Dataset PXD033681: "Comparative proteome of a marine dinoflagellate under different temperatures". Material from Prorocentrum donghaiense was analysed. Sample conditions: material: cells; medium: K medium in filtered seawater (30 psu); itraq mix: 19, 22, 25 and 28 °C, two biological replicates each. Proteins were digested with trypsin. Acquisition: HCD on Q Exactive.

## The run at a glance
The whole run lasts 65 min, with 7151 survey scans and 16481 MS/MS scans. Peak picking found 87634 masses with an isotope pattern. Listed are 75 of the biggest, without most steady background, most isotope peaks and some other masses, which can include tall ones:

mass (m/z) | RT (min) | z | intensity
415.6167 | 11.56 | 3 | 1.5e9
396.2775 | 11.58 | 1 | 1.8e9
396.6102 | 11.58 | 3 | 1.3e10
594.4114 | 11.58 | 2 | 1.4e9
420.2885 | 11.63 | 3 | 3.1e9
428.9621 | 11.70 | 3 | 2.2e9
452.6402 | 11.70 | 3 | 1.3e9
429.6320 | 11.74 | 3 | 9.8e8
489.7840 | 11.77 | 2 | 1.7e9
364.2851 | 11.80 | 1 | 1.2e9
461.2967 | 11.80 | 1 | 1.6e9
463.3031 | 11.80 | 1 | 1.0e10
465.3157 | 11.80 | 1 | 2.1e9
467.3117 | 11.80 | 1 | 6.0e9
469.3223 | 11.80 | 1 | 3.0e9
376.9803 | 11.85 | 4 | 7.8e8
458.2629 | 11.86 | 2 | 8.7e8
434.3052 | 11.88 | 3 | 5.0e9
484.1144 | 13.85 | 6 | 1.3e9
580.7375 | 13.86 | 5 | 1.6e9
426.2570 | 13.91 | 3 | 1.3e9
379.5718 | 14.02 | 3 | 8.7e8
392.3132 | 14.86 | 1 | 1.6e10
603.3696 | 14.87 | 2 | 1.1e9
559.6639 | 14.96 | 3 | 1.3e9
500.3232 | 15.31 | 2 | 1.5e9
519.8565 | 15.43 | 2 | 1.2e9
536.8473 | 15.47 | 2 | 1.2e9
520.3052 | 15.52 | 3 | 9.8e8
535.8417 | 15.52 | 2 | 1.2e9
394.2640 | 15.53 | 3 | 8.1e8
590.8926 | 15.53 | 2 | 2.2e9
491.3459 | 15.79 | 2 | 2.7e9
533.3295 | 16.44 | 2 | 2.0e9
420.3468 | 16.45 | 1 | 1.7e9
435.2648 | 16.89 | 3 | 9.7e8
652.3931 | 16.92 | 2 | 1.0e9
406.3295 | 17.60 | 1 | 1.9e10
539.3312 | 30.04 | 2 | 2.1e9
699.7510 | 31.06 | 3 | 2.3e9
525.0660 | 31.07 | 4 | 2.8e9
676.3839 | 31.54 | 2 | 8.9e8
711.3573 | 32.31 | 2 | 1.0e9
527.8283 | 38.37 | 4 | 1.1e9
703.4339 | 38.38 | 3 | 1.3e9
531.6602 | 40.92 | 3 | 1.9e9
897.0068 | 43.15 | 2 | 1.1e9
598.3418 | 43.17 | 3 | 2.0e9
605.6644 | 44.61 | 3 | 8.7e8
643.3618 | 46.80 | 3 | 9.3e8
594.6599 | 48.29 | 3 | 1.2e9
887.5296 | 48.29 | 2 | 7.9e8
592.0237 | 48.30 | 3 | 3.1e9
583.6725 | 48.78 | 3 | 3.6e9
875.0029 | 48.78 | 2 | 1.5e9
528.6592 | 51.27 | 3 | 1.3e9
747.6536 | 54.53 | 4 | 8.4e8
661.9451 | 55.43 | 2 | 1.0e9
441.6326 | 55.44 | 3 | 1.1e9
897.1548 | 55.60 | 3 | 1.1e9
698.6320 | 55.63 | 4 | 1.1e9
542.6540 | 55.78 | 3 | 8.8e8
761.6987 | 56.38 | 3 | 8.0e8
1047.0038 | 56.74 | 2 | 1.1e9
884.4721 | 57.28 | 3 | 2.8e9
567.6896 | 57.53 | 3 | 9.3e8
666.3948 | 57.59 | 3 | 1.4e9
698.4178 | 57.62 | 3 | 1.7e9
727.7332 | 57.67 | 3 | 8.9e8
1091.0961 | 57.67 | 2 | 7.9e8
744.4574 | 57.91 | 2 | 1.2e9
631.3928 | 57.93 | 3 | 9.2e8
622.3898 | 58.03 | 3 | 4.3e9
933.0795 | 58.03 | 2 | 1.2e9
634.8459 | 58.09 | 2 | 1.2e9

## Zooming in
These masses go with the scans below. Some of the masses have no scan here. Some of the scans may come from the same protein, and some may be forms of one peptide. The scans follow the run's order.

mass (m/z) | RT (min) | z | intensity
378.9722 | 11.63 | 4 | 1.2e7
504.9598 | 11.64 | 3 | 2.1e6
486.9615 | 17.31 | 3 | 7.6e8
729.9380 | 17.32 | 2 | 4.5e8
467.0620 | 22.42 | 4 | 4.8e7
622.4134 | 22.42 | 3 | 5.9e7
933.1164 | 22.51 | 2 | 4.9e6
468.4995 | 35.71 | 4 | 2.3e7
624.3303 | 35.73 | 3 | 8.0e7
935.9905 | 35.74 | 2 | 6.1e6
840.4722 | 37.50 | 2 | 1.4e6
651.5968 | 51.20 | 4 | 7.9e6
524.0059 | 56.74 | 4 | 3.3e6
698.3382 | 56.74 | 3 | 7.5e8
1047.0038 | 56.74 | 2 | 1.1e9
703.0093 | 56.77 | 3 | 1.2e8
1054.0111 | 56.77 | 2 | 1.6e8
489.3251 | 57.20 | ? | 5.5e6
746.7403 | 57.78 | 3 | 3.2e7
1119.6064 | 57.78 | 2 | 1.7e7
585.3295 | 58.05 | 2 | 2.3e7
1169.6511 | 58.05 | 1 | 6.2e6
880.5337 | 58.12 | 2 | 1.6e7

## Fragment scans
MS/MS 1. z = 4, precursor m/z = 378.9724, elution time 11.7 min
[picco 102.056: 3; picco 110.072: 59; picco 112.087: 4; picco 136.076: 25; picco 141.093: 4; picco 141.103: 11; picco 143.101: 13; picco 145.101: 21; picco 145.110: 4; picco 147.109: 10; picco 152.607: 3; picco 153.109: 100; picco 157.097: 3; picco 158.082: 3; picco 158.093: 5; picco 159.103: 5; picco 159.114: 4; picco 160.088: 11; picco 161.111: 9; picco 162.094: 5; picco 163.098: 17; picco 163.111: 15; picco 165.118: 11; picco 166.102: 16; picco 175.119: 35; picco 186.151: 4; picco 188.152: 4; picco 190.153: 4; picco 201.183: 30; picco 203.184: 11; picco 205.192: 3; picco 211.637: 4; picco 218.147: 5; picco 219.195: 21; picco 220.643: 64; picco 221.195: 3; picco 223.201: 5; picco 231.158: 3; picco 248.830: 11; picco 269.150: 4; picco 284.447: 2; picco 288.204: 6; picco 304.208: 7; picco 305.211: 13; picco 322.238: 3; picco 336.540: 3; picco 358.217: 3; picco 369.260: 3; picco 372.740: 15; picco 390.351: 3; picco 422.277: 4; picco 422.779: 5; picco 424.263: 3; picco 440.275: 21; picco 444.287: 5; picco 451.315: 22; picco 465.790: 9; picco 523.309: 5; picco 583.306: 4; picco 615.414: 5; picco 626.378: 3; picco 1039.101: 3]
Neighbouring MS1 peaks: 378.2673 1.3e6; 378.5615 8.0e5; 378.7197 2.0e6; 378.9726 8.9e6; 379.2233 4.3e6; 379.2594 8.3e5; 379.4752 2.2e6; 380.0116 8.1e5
Assigned peaks: {"H immonium": 110.072, "R-NH3 immonium": 112.087, "Y immonium": 136.076, "y1-NH3": 158.093, "y1": 175.119, "y3 3+": 248.830, "y2 2+": 304.208, "tag ion": 305.211, "y3 2+": 372.740, "y4 2+": 422.277, "a1": 440.275, "y5 2+": 465.790, "y6 2+": 523.309, "b2": 583.306}
Likeliest peptide: [iTRAQ8plex]-YDSVHK[iTRAQ8plex]R [99%]

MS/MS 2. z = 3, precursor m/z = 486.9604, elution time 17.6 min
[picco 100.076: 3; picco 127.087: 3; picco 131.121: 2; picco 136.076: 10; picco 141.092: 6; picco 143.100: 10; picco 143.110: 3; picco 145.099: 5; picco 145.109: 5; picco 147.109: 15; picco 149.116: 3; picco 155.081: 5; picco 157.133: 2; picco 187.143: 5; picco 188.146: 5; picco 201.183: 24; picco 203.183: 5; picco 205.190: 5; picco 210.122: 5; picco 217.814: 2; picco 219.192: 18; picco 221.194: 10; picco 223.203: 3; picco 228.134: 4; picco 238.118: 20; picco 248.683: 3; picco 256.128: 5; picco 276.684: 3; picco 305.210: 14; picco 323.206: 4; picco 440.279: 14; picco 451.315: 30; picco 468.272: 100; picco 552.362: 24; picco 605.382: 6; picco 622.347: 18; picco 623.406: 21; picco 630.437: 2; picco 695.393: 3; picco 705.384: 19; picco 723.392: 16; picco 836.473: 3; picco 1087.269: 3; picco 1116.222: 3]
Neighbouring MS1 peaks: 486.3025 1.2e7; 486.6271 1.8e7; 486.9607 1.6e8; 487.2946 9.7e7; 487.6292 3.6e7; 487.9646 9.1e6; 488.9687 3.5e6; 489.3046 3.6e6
Assigned peaks: {"internal PG-CO": 127.087, "Y immonium": 136.076, "internal PG": 155.081, "internal PGT-H2O": 238.118, "internal PGT": 256.128, "y2 2+": 276.684, "tag ion": 305.210, "a1": 440.279, "y1": 451.315, "b1": 468.272, "y2": 552.362, "y3-H2O": 605.382, "b3": 622.347, "b4-H2O": 705.384, "b4": 723.392, "b5": 836.473}
Likeliest peptide: [iTRAQ8plex]-YPGTIATK[iTRAQ8plex] [85%]

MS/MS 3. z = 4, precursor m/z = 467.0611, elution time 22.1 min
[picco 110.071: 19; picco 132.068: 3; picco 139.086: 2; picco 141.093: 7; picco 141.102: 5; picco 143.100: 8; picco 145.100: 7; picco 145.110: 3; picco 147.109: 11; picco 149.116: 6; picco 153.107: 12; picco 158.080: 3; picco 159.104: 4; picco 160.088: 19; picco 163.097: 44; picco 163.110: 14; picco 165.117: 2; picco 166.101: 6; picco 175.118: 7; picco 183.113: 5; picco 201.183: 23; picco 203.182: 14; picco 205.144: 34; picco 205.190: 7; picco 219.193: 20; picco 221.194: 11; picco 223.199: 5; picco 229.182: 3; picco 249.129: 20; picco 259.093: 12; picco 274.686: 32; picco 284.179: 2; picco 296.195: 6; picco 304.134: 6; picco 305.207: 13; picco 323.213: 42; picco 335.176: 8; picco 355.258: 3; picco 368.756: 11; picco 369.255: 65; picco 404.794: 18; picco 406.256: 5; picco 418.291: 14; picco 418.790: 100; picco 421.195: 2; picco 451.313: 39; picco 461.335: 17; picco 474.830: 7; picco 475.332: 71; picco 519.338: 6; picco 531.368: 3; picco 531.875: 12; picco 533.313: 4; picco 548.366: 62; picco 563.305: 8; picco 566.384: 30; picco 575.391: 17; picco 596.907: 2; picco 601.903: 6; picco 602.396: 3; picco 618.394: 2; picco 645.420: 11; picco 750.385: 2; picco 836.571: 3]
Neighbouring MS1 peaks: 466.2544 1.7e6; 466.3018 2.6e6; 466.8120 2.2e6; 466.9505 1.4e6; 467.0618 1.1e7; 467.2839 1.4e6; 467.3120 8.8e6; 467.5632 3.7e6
Assigned peaks: {"y2 2+": 274.686, "tag ion": 305.207, "y3 2+": 323.213, "b1 2+": 369.255, "b2 2+": 418.790, "y1": 451.313, "b3 2+": 475.332, "b4 2+": 531.875, "y2": 548.366, "b5-H2O 2+": 566.384, "b5 2+": 575.391, "b6-H2O 2+": 601.903, "b6-NH3 2+": 602.396, "y3": 645.420, "b2": 836.571}
Likeliest peptide: [iTRAQ8plex]-K[iTRAQ8plex]VIISAPPK[iTRAQ8plex] [99%]

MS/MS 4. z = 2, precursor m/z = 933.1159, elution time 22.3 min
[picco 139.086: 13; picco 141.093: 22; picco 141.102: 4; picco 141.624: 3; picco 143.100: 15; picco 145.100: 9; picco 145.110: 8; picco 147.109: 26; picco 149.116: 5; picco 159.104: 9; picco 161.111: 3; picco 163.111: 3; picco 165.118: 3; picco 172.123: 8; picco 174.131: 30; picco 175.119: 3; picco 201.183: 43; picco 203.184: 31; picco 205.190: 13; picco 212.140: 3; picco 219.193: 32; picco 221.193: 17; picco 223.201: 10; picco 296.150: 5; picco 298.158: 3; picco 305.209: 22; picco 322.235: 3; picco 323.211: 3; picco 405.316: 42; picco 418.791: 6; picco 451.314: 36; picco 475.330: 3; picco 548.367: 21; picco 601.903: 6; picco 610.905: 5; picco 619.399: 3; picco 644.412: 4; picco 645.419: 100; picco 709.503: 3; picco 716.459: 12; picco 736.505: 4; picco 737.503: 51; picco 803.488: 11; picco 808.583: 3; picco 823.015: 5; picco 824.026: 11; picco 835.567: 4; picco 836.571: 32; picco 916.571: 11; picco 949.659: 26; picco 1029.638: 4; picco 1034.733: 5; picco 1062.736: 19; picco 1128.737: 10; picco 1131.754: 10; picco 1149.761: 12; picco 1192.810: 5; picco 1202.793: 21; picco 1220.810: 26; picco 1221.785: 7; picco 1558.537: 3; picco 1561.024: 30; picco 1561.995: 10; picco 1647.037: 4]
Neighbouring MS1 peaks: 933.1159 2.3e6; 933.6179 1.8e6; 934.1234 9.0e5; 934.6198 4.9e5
The same neutral mass as scan 3, at another charge and at about the same time. Shared peaks include that scan's b2, y1, y2 and y3.
Assigned peaks: {"tag ion": 305.209, "y1": 451.314, "y2": 548.367, "b6-H2O 2+": 601.903, "b6 2+": 610.905, "y3": 645.419, "a1": 709.503, "y4": 716.459, "b1": 737.503, "y5": 803.488, "a2": 808.583, "b2": 836.571, "y6": 916.571, "b3": 949.659, "y7": 1029.638, "b4": 1062.736, "y8": 1128.737, "b5-H2O": 1131.754, "b5": 1149.761, "a6": 1192.810, "b6-H2O": 1202.793, "b6": 1220.810}
Likeliest peptide: [iTRAQ8plex]-K[iTRAQ8plex]VIISAPPK[iTRAQ8plex] [99%]

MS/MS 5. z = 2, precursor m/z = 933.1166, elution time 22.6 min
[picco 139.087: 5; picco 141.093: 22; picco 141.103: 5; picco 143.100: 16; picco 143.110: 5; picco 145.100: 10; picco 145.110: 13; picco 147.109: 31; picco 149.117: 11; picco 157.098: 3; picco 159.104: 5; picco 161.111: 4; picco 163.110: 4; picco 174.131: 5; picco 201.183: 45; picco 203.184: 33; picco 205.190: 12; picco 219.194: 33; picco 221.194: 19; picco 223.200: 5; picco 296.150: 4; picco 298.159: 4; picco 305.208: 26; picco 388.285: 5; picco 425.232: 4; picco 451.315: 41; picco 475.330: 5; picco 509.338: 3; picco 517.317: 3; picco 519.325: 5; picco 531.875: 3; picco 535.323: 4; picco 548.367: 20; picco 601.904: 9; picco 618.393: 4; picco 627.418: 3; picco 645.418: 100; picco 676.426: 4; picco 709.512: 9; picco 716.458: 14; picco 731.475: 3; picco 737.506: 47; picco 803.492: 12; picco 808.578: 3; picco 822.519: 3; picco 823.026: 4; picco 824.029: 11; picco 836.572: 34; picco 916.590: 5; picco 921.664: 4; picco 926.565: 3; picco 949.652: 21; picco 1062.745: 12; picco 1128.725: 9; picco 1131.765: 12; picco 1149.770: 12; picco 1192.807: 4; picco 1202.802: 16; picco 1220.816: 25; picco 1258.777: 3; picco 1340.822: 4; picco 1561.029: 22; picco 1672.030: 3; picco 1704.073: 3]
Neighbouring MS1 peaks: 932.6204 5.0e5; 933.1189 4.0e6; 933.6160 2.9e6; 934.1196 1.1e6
The same precursor as scan 4 and at about the same time. Shared peaks include that scan's b5, b6, y1, y2, y3, y4, y5 and y8.
Assigned peaks: {"tag ion": 305.208, "y1": 451.315, "b4 2+": 531.875, "y2": 548.367, "b6-H2O 2+": 601.904, "y3": 645.418, "a1": 709.512, "y4": 716.458, "b1": 737.506, "y5": 803.492, "a2": 808.578, "b2": 836.572, "a3": 921.664, "b3": 949.652, "b4": 1062.745, "y8": 1128.725, "b5-H2O": 1131.765, "b5": 1149.770, "b6-H2O": 1202.802, "b6": 1220.816}
Likeliest peptide: [iTRAQ8plex]-K[iTRAQ8plex]VIISAPPK[iTRAQ8plex] [99%]

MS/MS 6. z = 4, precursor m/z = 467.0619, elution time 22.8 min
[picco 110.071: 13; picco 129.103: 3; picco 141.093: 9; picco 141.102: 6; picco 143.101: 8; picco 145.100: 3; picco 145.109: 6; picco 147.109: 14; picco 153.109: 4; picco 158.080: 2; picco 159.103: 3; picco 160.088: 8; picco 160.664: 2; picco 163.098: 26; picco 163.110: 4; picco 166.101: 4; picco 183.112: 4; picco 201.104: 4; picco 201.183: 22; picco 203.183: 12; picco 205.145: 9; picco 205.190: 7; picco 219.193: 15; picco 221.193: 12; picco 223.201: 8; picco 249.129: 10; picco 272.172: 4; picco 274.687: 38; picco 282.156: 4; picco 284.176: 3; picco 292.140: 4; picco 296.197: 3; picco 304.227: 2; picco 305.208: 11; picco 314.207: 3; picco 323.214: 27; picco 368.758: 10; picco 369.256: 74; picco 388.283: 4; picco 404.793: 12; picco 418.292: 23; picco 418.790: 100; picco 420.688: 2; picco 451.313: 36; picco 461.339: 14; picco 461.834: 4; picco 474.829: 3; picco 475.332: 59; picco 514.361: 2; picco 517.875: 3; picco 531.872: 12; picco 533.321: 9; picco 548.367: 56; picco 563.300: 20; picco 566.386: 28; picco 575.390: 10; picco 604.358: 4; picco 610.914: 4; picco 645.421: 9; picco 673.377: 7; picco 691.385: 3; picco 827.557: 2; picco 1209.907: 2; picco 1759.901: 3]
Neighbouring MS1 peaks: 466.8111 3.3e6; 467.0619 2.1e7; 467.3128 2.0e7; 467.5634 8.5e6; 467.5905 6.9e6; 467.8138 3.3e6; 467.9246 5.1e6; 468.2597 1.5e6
Same neutral mass as scan 5, in a different charge state and at about the same time. The peaks in common include that scan's b4 2+, y1, y2 and y3.
Assigned peaks: {"y2 2+": 274.687, "tag ion": 305.208, "internal IIS": 314.207, "y3 2+": 323.214, "b1 2+": 369.256, "b2 2+": 418.790, "y1": 451.313, "b3 2+": 475.332, "b4 2+": 531.872, "y2": 548.367, "b5-H2O 2+": 566.386, "b5 2+": 575.390, "b6 2+": 610.914, "y3": 645.421}
Likeliest peptide: [iTRAQ8plex]-K[iTRAQ8plex]VIISAPPK[iTRAQ8plex] [99%]

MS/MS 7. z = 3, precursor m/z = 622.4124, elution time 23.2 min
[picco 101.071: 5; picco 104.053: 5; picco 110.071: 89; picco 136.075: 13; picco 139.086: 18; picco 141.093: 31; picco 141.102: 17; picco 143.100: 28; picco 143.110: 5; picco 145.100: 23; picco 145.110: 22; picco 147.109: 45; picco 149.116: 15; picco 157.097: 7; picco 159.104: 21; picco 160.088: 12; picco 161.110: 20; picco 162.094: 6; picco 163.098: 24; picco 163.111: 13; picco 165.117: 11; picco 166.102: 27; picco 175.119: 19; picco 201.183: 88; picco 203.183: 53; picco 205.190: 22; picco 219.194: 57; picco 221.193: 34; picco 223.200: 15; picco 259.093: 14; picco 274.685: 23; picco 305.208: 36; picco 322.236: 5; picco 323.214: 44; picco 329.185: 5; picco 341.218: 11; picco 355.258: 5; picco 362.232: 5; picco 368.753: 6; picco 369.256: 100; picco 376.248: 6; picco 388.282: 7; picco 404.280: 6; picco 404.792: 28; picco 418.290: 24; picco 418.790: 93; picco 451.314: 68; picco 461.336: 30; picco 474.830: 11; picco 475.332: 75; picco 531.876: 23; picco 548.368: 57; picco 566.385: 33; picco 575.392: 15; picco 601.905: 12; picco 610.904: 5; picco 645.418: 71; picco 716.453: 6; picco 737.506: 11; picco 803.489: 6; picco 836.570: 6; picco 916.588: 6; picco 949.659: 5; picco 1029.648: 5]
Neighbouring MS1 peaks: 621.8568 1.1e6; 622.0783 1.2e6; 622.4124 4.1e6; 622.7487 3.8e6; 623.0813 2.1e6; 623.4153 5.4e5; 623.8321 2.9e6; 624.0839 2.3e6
The same neutral mass as scan 3, in a different charge state. Shared peaks include scan 3's b3 2+, b4 2+, b5 2+, y1, y2, y2 2+, y3 and y3 2+.
Assigned peaks: {"y2 2+": 274.685, "tag ion": 305.208, "y3 2+": 323.214, "b1 2+": 369.256, "b2 2+": 418.790, "y1": 451.314, "b3 2+": 475.332, "b4 2+": 531.876, "y2": 548.368, "b5-H2O 2+": 566.385, "b5 2+": 575.392, "b6-H2O 2+": 601.905, "b6 2+": 610.904, "y3": 645.418, "y4": 716.453, "b1": 737.506, "y5": 803.489, "b2": 836.570, "b3": 949.659, "y7": 1029.648}
Likeliest peptide: [iTRAQ8plex]-K[iTRAQ8plex]VIISAPPK[iTRAQ8plex] [99%]

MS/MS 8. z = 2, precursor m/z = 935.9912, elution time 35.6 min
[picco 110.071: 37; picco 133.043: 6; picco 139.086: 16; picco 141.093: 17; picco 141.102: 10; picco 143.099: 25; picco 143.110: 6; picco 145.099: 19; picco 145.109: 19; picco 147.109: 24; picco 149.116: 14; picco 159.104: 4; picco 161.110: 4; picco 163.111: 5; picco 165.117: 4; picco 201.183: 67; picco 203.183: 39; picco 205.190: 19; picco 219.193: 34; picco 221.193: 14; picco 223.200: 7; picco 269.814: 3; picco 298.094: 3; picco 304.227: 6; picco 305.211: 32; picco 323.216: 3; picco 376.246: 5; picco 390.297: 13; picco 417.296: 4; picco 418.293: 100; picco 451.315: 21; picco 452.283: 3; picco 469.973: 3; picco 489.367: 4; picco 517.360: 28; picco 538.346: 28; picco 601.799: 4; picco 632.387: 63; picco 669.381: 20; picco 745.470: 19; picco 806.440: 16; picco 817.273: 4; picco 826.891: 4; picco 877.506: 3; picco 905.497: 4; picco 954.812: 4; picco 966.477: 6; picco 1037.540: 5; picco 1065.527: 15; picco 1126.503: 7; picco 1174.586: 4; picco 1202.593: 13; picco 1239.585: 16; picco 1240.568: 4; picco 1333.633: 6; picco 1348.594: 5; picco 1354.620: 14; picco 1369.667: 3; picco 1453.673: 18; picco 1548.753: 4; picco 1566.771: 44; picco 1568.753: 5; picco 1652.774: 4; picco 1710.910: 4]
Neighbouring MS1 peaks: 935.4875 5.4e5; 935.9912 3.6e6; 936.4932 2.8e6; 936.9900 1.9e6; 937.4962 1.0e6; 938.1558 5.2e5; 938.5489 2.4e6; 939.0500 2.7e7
Assigned peaks: {"H immonium": 110.071, "C(cam) immonium": 133.043, "internal C[Carbamidomethyl]H": 298.094, "tag ion": 305.211, "a1": 390.297, "b1": 418.293, "y1": 451.315, "a2": 489.367, "b2": 517.360, "y2": 538.346, "b7 2+": 601.799, "b3": 632.387, "y3": 669.381, "b4": 745.470, "y4": 806.440, "a5": 877.506, "b5": 905.497, "y5": 966.477, "a6": 1037.540, "b6": 1065.527, "y6": 1126.503, "a7": 1174.586, "b7": 1202.593, "y7": 1239.585, "b8": 1333.633, "y8": 1354.620, "y9": 1453.673}
Likeliest peptide: [iTRAQ8plex]-LVDLC[Carbamidomethyl]C[Carbamidomethyl]HMSK[iTRAQ8plex] [99%]

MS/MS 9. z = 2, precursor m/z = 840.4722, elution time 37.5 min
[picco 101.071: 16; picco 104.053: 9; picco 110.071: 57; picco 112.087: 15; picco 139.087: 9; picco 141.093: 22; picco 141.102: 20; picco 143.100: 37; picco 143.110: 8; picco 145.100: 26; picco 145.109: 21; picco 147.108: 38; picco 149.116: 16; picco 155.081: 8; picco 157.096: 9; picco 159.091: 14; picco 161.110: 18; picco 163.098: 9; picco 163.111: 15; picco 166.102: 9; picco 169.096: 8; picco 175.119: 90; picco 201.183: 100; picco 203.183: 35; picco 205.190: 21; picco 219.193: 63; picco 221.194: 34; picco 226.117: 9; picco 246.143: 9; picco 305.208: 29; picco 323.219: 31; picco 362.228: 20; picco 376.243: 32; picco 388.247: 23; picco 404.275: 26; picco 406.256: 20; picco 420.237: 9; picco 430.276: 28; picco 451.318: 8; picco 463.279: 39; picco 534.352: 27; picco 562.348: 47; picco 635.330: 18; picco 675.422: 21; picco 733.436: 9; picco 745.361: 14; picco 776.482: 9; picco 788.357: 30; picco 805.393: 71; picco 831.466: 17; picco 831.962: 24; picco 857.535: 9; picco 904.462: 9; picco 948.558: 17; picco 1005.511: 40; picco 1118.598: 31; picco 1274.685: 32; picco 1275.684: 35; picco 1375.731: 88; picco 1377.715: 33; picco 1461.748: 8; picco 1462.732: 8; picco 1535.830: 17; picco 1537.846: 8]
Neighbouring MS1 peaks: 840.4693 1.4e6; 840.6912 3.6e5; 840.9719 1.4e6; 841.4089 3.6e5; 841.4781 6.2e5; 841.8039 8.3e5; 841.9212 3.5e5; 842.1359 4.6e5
Assigned peaks: {"Q immonium": 101.071, "R-NH3 immonium": 112.087, "y1": 175.119, "b1": 406.256, "b2": 463.279, "a3": 534.352, "b3": 562.348, "b5": 776.482, "y8-NH3": 788.357, "y8": 805.393, "precursor-H2O 2+": 831.466, "precursor-NH3 2+": 831.962, "b6-H2O": 857.535, "y9": 904.462, "y10": 1005.511, "y11": 1118.598, "y13": 1274.685, "y13 M+1": 1275.684}
Likeliest peptide: [iTRAQ8plex]-TGVITVPGSGFGQR [99%]

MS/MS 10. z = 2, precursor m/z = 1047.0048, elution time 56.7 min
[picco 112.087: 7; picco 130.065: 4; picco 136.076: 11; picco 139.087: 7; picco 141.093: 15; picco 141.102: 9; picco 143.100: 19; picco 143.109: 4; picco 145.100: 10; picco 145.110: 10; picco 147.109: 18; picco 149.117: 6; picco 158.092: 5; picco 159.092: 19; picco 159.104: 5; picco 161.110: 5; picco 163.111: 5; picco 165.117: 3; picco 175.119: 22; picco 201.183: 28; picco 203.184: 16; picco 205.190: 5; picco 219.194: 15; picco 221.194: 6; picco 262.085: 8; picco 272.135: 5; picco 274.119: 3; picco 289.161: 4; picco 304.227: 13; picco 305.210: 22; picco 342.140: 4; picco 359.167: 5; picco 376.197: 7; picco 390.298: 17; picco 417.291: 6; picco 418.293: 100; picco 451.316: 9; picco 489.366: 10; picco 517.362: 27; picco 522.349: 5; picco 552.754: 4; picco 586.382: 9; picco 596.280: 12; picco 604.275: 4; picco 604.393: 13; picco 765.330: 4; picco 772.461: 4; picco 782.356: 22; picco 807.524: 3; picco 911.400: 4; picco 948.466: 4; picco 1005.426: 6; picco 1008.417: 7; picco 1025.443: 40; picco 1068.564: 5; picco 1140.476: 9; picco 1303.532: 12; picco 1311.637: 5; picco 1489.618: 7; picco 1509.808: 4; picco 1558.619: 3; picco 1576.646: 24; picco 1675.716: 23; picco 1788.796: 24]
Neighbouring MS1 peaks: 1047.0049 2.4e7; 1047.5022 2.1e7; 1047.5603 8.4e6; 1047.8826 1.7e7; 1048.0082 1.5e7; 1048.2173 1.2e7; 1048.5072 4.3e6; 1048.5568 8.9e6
Assigned peaks: {"R-NH3 immonium": 112.087, "Y immonium": 136.076, "y1-NH3": 158.092, "W immonium": 159.092, "y1": 175.119, "y2-NH3": 272.135, "internal SW": 274.119, "y2": 289.161, "tag ion": 305.210, "y3-NH3": 359.167, "y3": 376.197, "a1": 390.298, "b1": 418.293, "a2": 489.366, "b2": 517.362, "b3-H2O": 586.382, "y5": 596.280, "b3": 604.393, "y6-NH3": 765.330, "b4-H2O": 772.461, "y6": 782.356, "y7": 911.400, "y8-NH3": 1008.417, "y8": 1025.443, "b6": 1068.564, "y9": 1140.476, "y10": 1303.532, "b8": 1311.637, "y11": 1489.618, "y12-H2O": 1558.619, "y12": 1576.646, "y13": 1675.716}
Likeliest peptide: [iTRAQ8plex]-LVSWYDNEWGYSNR [99%]

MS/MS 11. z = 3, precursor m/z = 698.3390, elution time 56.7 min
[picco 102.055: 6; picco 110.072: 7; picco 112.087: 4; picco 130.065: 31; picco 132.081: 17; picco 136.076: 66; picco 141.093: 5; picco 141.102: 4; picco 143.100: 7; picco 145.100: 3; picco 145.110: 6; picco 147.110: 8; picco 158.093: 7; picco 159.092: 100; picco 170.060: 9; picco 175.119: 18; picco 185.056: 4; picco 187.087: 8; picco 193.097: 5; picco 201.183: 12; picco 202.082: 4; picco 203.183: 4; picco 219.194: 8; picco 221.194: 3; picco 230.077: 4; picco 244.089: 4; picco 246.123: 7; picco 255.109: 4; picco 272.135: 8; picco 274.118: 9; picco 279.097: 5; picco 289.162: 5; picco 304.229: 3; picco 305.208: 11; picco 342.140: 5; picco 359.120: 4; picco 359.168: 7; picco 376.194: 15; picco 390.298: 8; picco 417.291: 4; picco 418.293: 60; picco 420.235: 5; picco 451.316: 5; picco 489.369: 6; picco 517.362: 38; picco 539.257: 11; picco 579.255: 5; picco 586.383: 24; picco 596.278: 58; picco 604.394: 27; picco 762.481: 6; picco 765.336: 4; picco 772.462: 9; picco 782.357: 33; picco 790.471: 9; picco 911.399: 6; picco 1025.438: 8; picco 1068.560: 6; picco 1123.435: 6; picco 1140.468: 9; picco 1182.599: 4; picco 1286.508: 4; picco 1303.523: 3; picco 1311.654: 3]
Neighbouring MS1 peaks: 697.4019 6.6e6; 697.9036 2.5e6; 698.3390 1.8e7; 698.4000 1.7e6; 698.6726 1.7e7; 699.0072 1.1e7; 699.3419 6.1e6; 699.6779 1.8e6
The same neutral mass as scan 10, in a different charge state and at about the same time. Recurring here: scan 10's y2, y3, y5, y6, y7, y8, y9 and y10.
Assigned peaks: {"E immonium": 102.055, "R-NH3 immonium": 112.087, "Y immonium": 136.076, "y1-NH3": 158.093, "W immonium": 159.092, "y1": 175.119, "internal SN": 202.082, "internal DN": 230.077, "internal SW-CO": 246.123, "y2-NH3": 272.135, "internal SW": 274.118, "internal YD": 279.097, "y2": 289.162, "internal DNE": 359.120, "y3-NH3": 359.168, "y3": 376.194, "a1": 390.298, "b1": 418.293, "a2": 489.369, "b2": 517.362, "y4": 539.257, "y5-NH3": 579.255, "b3-H2O": 586.383, "y5": 596.278, "b3": 604.394, "a4": 762.481, "y6-NH3": 765.336, "b4-H2O": 772.462, "y6": 782.357, "b4": 790.471, "y7": 911.399, "y8": 1025.438, "b6": 1068.560, "y9-NH3": 1123.435, "y9": 1140.468, "b7": 1182.599, "y10-NH3": 1286.508, "y10": 1303.523, "b8": 1311.654}
Likeliest peptide: [iTRAQ8plex]-LVSWYDNEWGYSNR [99%]

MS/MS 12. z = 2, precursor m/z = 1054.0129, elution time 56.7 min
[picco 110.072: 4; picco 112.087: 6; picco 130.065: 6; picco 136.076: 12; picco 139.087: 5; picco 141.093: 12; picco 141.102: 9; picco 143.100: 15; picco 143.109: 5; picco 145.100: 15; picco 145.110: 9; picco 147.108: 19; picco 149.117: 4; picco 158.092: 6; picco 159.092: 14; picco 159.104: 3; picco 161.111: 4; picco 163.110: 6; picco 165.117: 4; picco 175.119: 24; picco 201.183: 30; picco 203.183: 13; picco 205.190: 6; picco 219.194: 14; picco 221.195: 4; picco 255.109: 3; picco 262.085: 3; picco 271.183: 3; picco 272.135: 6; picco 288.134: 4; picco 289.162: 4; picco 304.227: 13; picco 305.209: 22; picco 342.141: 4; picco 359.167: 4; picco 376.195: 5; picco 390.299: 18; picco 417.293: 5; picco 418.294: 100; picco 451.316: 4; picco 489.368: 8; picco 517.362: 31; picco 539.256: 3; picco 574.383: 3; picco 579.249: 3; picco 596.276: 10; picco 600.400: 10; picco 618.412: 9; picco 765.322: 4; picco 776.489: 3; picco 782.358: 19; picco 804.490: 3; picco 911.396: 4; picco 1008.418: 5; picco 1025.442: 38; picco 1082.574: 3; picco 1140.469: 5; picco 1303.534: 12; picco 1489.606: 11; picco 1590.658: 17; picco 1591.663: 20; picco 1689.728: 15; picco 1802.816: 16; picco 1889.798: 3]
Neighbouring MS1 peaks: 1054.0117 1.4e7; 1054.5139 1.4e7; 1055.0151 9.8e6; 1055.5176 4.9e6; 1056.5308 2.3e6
Assigned peaks: {"R-NH3 immonium": 112.087, "Y immonium": 136.076, "y1-NH3": 158.092, "W immonium": 159.092, "y1": 175.119, "y2-NH3": 272.135, "internal TW": 288.134, "y2": 289.162, "y3-NH3": 359.167, "y3": 376.195, "a1": 390.299, "b1": 418.294, "a2": 489.368, "b2": 517.362, "y4": 539.256, "y5-NH3": 579.249, "y5": 596.276, "b3-H2O": 600.400, "b3": 618.412, "y6": 782.358, "b4": 804.490, "y7": 911.396, "y8-NH3": 1008.418, "y8": 1025.442, "b6": 1082.574, "y9": 1140.469, "y10": 1303.534, "y11": 1489.606, "y12": 1590.658, "y12 M+1": 1591.663, "y13": 1689.728}
Likeliest peptide: [iTRAQ8plex]-LVTWYDNEWGYSNR [99%]

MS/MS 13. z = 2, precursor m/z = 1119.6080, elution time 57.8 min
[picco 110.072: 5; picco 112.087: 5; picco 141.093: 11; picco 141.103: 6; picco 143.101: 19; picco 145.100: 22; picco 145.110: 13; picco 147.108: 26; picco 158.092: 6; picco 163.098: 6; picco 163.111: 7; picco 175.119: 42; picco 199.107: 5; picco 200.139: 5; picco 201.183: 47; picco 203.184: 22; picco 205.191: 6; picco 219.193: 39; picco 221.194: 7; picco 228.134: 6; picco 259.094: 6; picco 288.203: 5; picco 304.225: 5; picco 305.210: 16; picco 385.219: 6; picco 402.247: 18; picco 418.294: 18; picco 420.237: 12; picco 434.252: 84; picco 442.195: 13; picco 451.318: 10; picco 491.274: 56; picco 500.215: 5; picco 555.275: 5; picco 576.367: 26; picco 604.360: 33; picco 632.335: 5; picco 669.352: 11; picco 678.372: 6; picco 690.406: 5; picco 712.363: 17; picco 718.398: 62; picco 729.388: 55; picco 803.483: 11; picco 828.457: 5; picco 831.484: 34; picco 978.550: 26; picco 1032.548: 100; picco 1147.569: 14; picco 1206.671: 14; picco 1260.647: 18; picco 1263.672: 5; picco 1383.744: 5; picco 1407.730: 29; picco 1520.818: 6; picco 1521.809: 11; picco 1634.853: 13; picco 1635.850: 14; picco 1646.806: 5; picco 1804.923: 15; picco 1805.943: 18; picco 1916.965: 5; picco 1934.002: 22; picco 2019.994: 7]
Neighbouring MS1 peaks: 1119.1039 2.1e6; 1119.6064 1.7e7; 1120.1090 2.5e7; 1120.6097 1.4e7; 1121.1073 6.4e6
Assigned peaks: {"R-NH3 immonium": 112.087, "y1-NH3": 158.092, "y1": 175.119, "internal PT": 199.107, "internal IN-CO": 200.139, "internal IN": 228.134, "y2": 288.203, "tag ion": 305.210, "y3-NH3": 385.219, "y3": 402.247, "b1": 434.252, "internal PTEN": 442.195, "b2": 491.274, "internal PTENL": 555.275, "a3": 576.367, "b3": 604.360, "y5": 632.335, "a4": 690.406, "y6-NH3": 712.363, "b4": 718.398, "y6": 729.388, "y7": 828.457, "b5": 831.484, "b6": 978.550, "y9": 1032.548, "y10": 1147.569, "b8": 1206.671, "y11": 1260.647, "b9": 1263.672, "y12": 1407.730, "y13": 1520.818, "y13 M+1": 1521.809, "y14": 1634.853, "y14 M+1": 1635.850, "y16": 1804.923, "b15-NH3": 1934.002}
Likeliest peptide: [iTRAQ8plex]-EGINIFLDGFVPTENLR [99%]

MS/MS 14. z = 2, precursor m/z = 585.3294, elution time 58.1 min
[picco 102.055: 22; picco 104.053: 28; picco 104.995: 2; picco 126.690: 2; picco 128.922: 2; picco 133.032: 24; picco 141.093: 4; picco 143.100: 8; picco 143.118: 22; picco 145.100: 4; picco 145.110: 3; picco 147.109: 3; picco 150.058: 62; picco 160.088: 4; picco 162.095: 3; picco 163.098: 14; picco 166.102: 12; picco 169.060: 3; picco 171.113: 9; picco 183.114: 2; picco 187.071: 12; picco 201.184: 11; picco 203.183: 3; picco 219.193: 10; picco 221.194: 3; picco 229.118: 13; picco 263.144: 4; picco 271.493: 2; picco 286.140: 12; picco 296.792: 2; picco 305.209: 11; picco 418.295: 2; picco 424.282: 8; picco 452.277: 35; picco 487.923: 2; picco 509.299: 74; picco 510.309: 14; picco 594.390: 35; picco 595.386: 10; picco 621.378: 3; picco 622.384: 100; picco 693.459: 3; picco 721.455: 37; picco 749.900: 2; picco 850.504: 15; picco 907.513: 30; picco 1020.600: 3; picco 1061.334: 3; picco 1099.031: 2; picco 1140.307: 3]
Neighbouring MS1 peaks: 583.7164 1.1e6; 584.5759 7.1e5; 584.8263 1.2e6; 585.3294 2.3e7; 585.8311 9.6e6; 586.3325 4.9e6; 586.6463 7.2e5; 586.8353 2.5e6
Assigned peaks: {"E immonium": 102.055, "M immonium": 104.053, "internal GI-CO": 143.118, "y1": 150.058, "internal EG-H2O": 169.060, "internal GI": 171.113, "internal EG": 187.071, "internal VE": 229.118, "y2": 263.144, "internal VEG": 286.140, "tag ion": 305.209, "a1": 424.282, "b1": 452.277, "b2": 509.299, "a3": 594.390, "b3": 622.384, "a4": 693.459, "b4": 721.455, "b5": 850.504, "b6": 907.513, "b7": 1020.600}
Likeliest peptide: [iTRAQ8plex]-FGIVEGLM [99%]

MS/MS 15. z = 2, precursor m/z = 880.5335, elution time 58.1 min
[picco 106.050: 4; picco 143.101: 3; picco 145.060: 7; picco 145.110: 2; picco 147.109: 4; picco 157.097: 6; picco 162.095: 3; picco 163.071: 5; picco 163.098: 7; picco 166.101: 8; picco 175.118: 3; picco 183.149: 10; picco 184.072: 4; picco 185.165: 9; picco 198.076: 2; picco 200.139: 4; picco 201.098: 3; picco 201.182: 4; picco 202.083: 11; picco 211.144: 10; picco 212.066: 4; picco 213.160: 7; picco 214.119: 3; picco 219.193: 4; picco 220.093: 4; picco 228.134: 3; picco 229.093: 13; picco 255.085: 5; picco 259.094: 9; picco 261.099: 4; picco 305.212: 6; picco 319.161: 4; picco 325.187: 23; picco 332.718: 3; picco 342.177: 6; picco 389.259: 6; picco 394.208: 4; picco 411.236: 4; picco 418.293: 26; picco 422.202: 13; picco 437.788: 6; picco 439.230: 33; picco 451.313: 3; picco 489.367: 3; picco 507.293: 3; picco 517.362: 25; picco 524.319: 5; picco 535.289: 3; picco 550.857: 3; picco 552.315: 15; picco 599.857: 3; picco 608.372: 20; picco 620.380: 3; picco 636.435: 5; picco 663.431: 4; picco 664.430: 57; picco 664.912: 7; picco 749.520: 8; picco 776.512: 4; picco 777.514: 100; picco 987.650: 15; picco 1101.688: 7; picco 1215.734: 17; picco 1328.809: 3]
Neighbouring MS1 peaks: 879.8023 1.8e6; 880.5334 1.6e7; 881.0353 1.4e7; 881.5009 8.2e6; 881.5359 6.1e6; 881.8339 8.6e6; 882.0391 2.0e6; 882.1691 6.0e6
Assigned peaks: {"y1": 106.050, "y2-H2O": 145.060, "internal VG": 157.097, "y2": 163.071, "internal IP-CO": 183.149, "internal IV-CO": 185.165, "internal IN-CO": 200.139, "internal NN-CO": 201.098, "y3-H2O": 202.083, "internal IP": 211.144, "internal IV": 213.160, "internal VGG": 214.119, "y3": 220.093, "internal IN": 228.134, "internal NN": 229.093, "tag ion": 305.212, "y4": 319.161, "internal PIN": 325.187, "internal INN": 342.177, "b1": 418.293, "internal PINN": 439.230, "a2": 489.367, "b2": 517.362, "internal PINNI": 552.315, "a3": 636.435, "b3": 664.430, "a4": 749.520, "b4": 777.514, "b6": 987.650, "b7": 1101.688, "b8": 1215.734, "b9": 1328.809}
Likeliest peptide: [iTRAQ8plex]-LVFIPINNIIVGGS [99%]

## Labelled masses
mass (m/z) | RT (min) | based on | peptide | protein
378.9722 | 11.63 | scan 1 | [iTRAQ8plex]-YDSVHK[iTRAQ8plex]R | Glyceraldehyde-3-phosphate dehydrogenase (A0ABN9TLY5)
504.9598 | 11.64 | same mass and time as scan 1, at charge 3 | [iTRAQ8plex]-YDSVHK[iTRAQ8plex]R | Glyceraldehyde-3-phosphate dehydrogenase (A0ABN9TLY5)
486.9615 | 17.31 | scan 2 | [iTRAQ8plex]-YPGTIATK[iTRAQ8plex] | Glyceraldehyde-3-phosphate dehydrogenase (A0ABN9TLY5)
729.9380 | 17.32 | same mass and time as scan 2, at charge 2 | [iTRAQ8plex]-YPGTIATK[iTRAQ8plex] | Glyceraldehyde-3-phosphate dehydrogenase (A0ABN9TLY5)
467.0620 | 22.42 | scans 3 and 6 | [iTRAQ8plex]-K[iTRAQ8plex]VIISAPPK[iTRAQ8plex] | Glyceraldehyde-3-phosphate dehydrogenase (A0ABN9TLY5)
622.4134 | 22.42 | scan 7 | [iTRAQ8plex]-K[iTRAQ8plex]VIISAPPK[iTRAQ8plex] | Glyceraldehyde-3-phosphate dehydrogenase (A0ABN9TLY5)
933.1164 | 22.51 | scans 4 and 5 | [iTRAQ8plex]-K[iTRAQ8plex]VIISAPPK[iTRAQ8plex] | Glyceraldehyde-3-phosphate dehydrogenase (A0ABN9TLY5)
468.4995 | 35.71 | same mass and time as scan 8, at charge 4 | [iTRAQ8plex]-LVDLC[Carbamidomethyl]C[Carbamidomethyl]HMSK[iTRAQ8plex] | Glyceraldehyde-3-phosphate dehydrogenase (A0ABN9TLY5)
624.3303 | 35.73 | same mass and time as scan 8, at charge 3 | [iTRAQ8plex]-LVDLC[Carbamidomethyl]C[Carbamidomethyl]HMSK[iTRAQ8plex] | Glyceraldehyde-3-phosphate dehydrogenase (A0ABN9TLY5)
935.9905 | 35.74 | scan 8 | [iTRAQ8plex]-LVDLC[Carbamidomethyl]C[Carbamidomethyl]HMSK[iTRAQ8plex] | Glyceraldehyde-3-phosphate dehydrogenase (A0ABN9TLY5)
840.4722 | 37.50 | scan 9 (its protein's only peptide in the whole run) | [iTRAQ8plex]-TGVITVPGSGFGQR | Aminotransferase class I/classII large domain-containing protein (A0ABN9RZS3) (rests on one peptide)
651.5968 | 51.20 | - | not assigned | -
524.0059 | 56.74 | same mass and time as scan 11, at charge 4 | [iTRAQ8plex]-LVSWYDNEWGYSNR | Glyceraldehyde-3-phosphate dehydrogenase (A0ABN9TLY5)
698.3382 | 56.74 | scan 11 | [iTRAQ8plex]-LVSWYDNEWGYSNR | Glyceraldehyde-3-phosphate dehydrogenase (A0ABN9TLY5)
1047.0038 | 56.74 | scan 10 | [iTRAQ8plex]-LVSWYDNEWGYSNR | Glyceraldehyde-3-phosphate dehydrogenase (A0ABN9TLY5)
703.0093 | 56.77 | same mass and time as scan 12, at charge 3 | [iTRAQ8plex]-LVTWYDNEWGYSNR | a variant or close relative of Glyceraldehyde-3-phosphate dehydrogenase (A0ABN9TLY5)
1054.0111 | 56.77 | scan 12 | [iTRAQ8plex]-LVTWYDNEWGYSNR | a variant or close relative of Glyceraldehyde-3-phosphate dehydrogenase (A0ABN9TLY5)
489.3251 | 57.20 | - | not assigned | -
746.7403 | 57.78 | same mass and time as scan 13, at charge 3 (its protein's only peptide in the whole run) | [iTRAQ8plex]-EGINIFLDGFVPTENLR | ATP-dependent transporter ycf16 (A0ABN9Y6D4) (rests on one peptide)
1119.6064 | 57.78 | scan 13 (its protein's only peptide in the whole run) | [iTRAQ8plex]-EGINIFLDGFVPTENLR | ATP-dependent transporter ycf16 (A0ABN9Y6D4) (rests on one peptide)
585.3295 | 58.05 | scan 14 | [iTRAQ8plex]-FGIVEGLM | Glyceraldehyde-3-phosphate dehydrogenase (A0ABN9TLY5)
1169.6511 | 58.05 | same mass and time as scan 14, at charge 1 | [iTRAQ8plex]-FGIVEGLM | Glyceraldehyde-3-phosphate dehydrogenase (A0ABN9TLY5)
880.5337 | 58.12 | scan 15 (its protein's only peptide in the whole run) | [iTRAQ8plex]-LVFIPINNIIVGGS | Protein transport protein Sec61 subunit gamma (A0ABN9T6I7) (rests on one peptide)

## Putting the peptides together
- Scans 1, 2, 3, 4, 5, 6, 7, 8, 10, 11, 12 and 14: 7 peptides of Glyceraldehyde-3-phosphate dehydrogenase (PCOR1329_LOCUS39799, A0ABN9TLY5, Prorocentrum cordatum) or of its close relatives.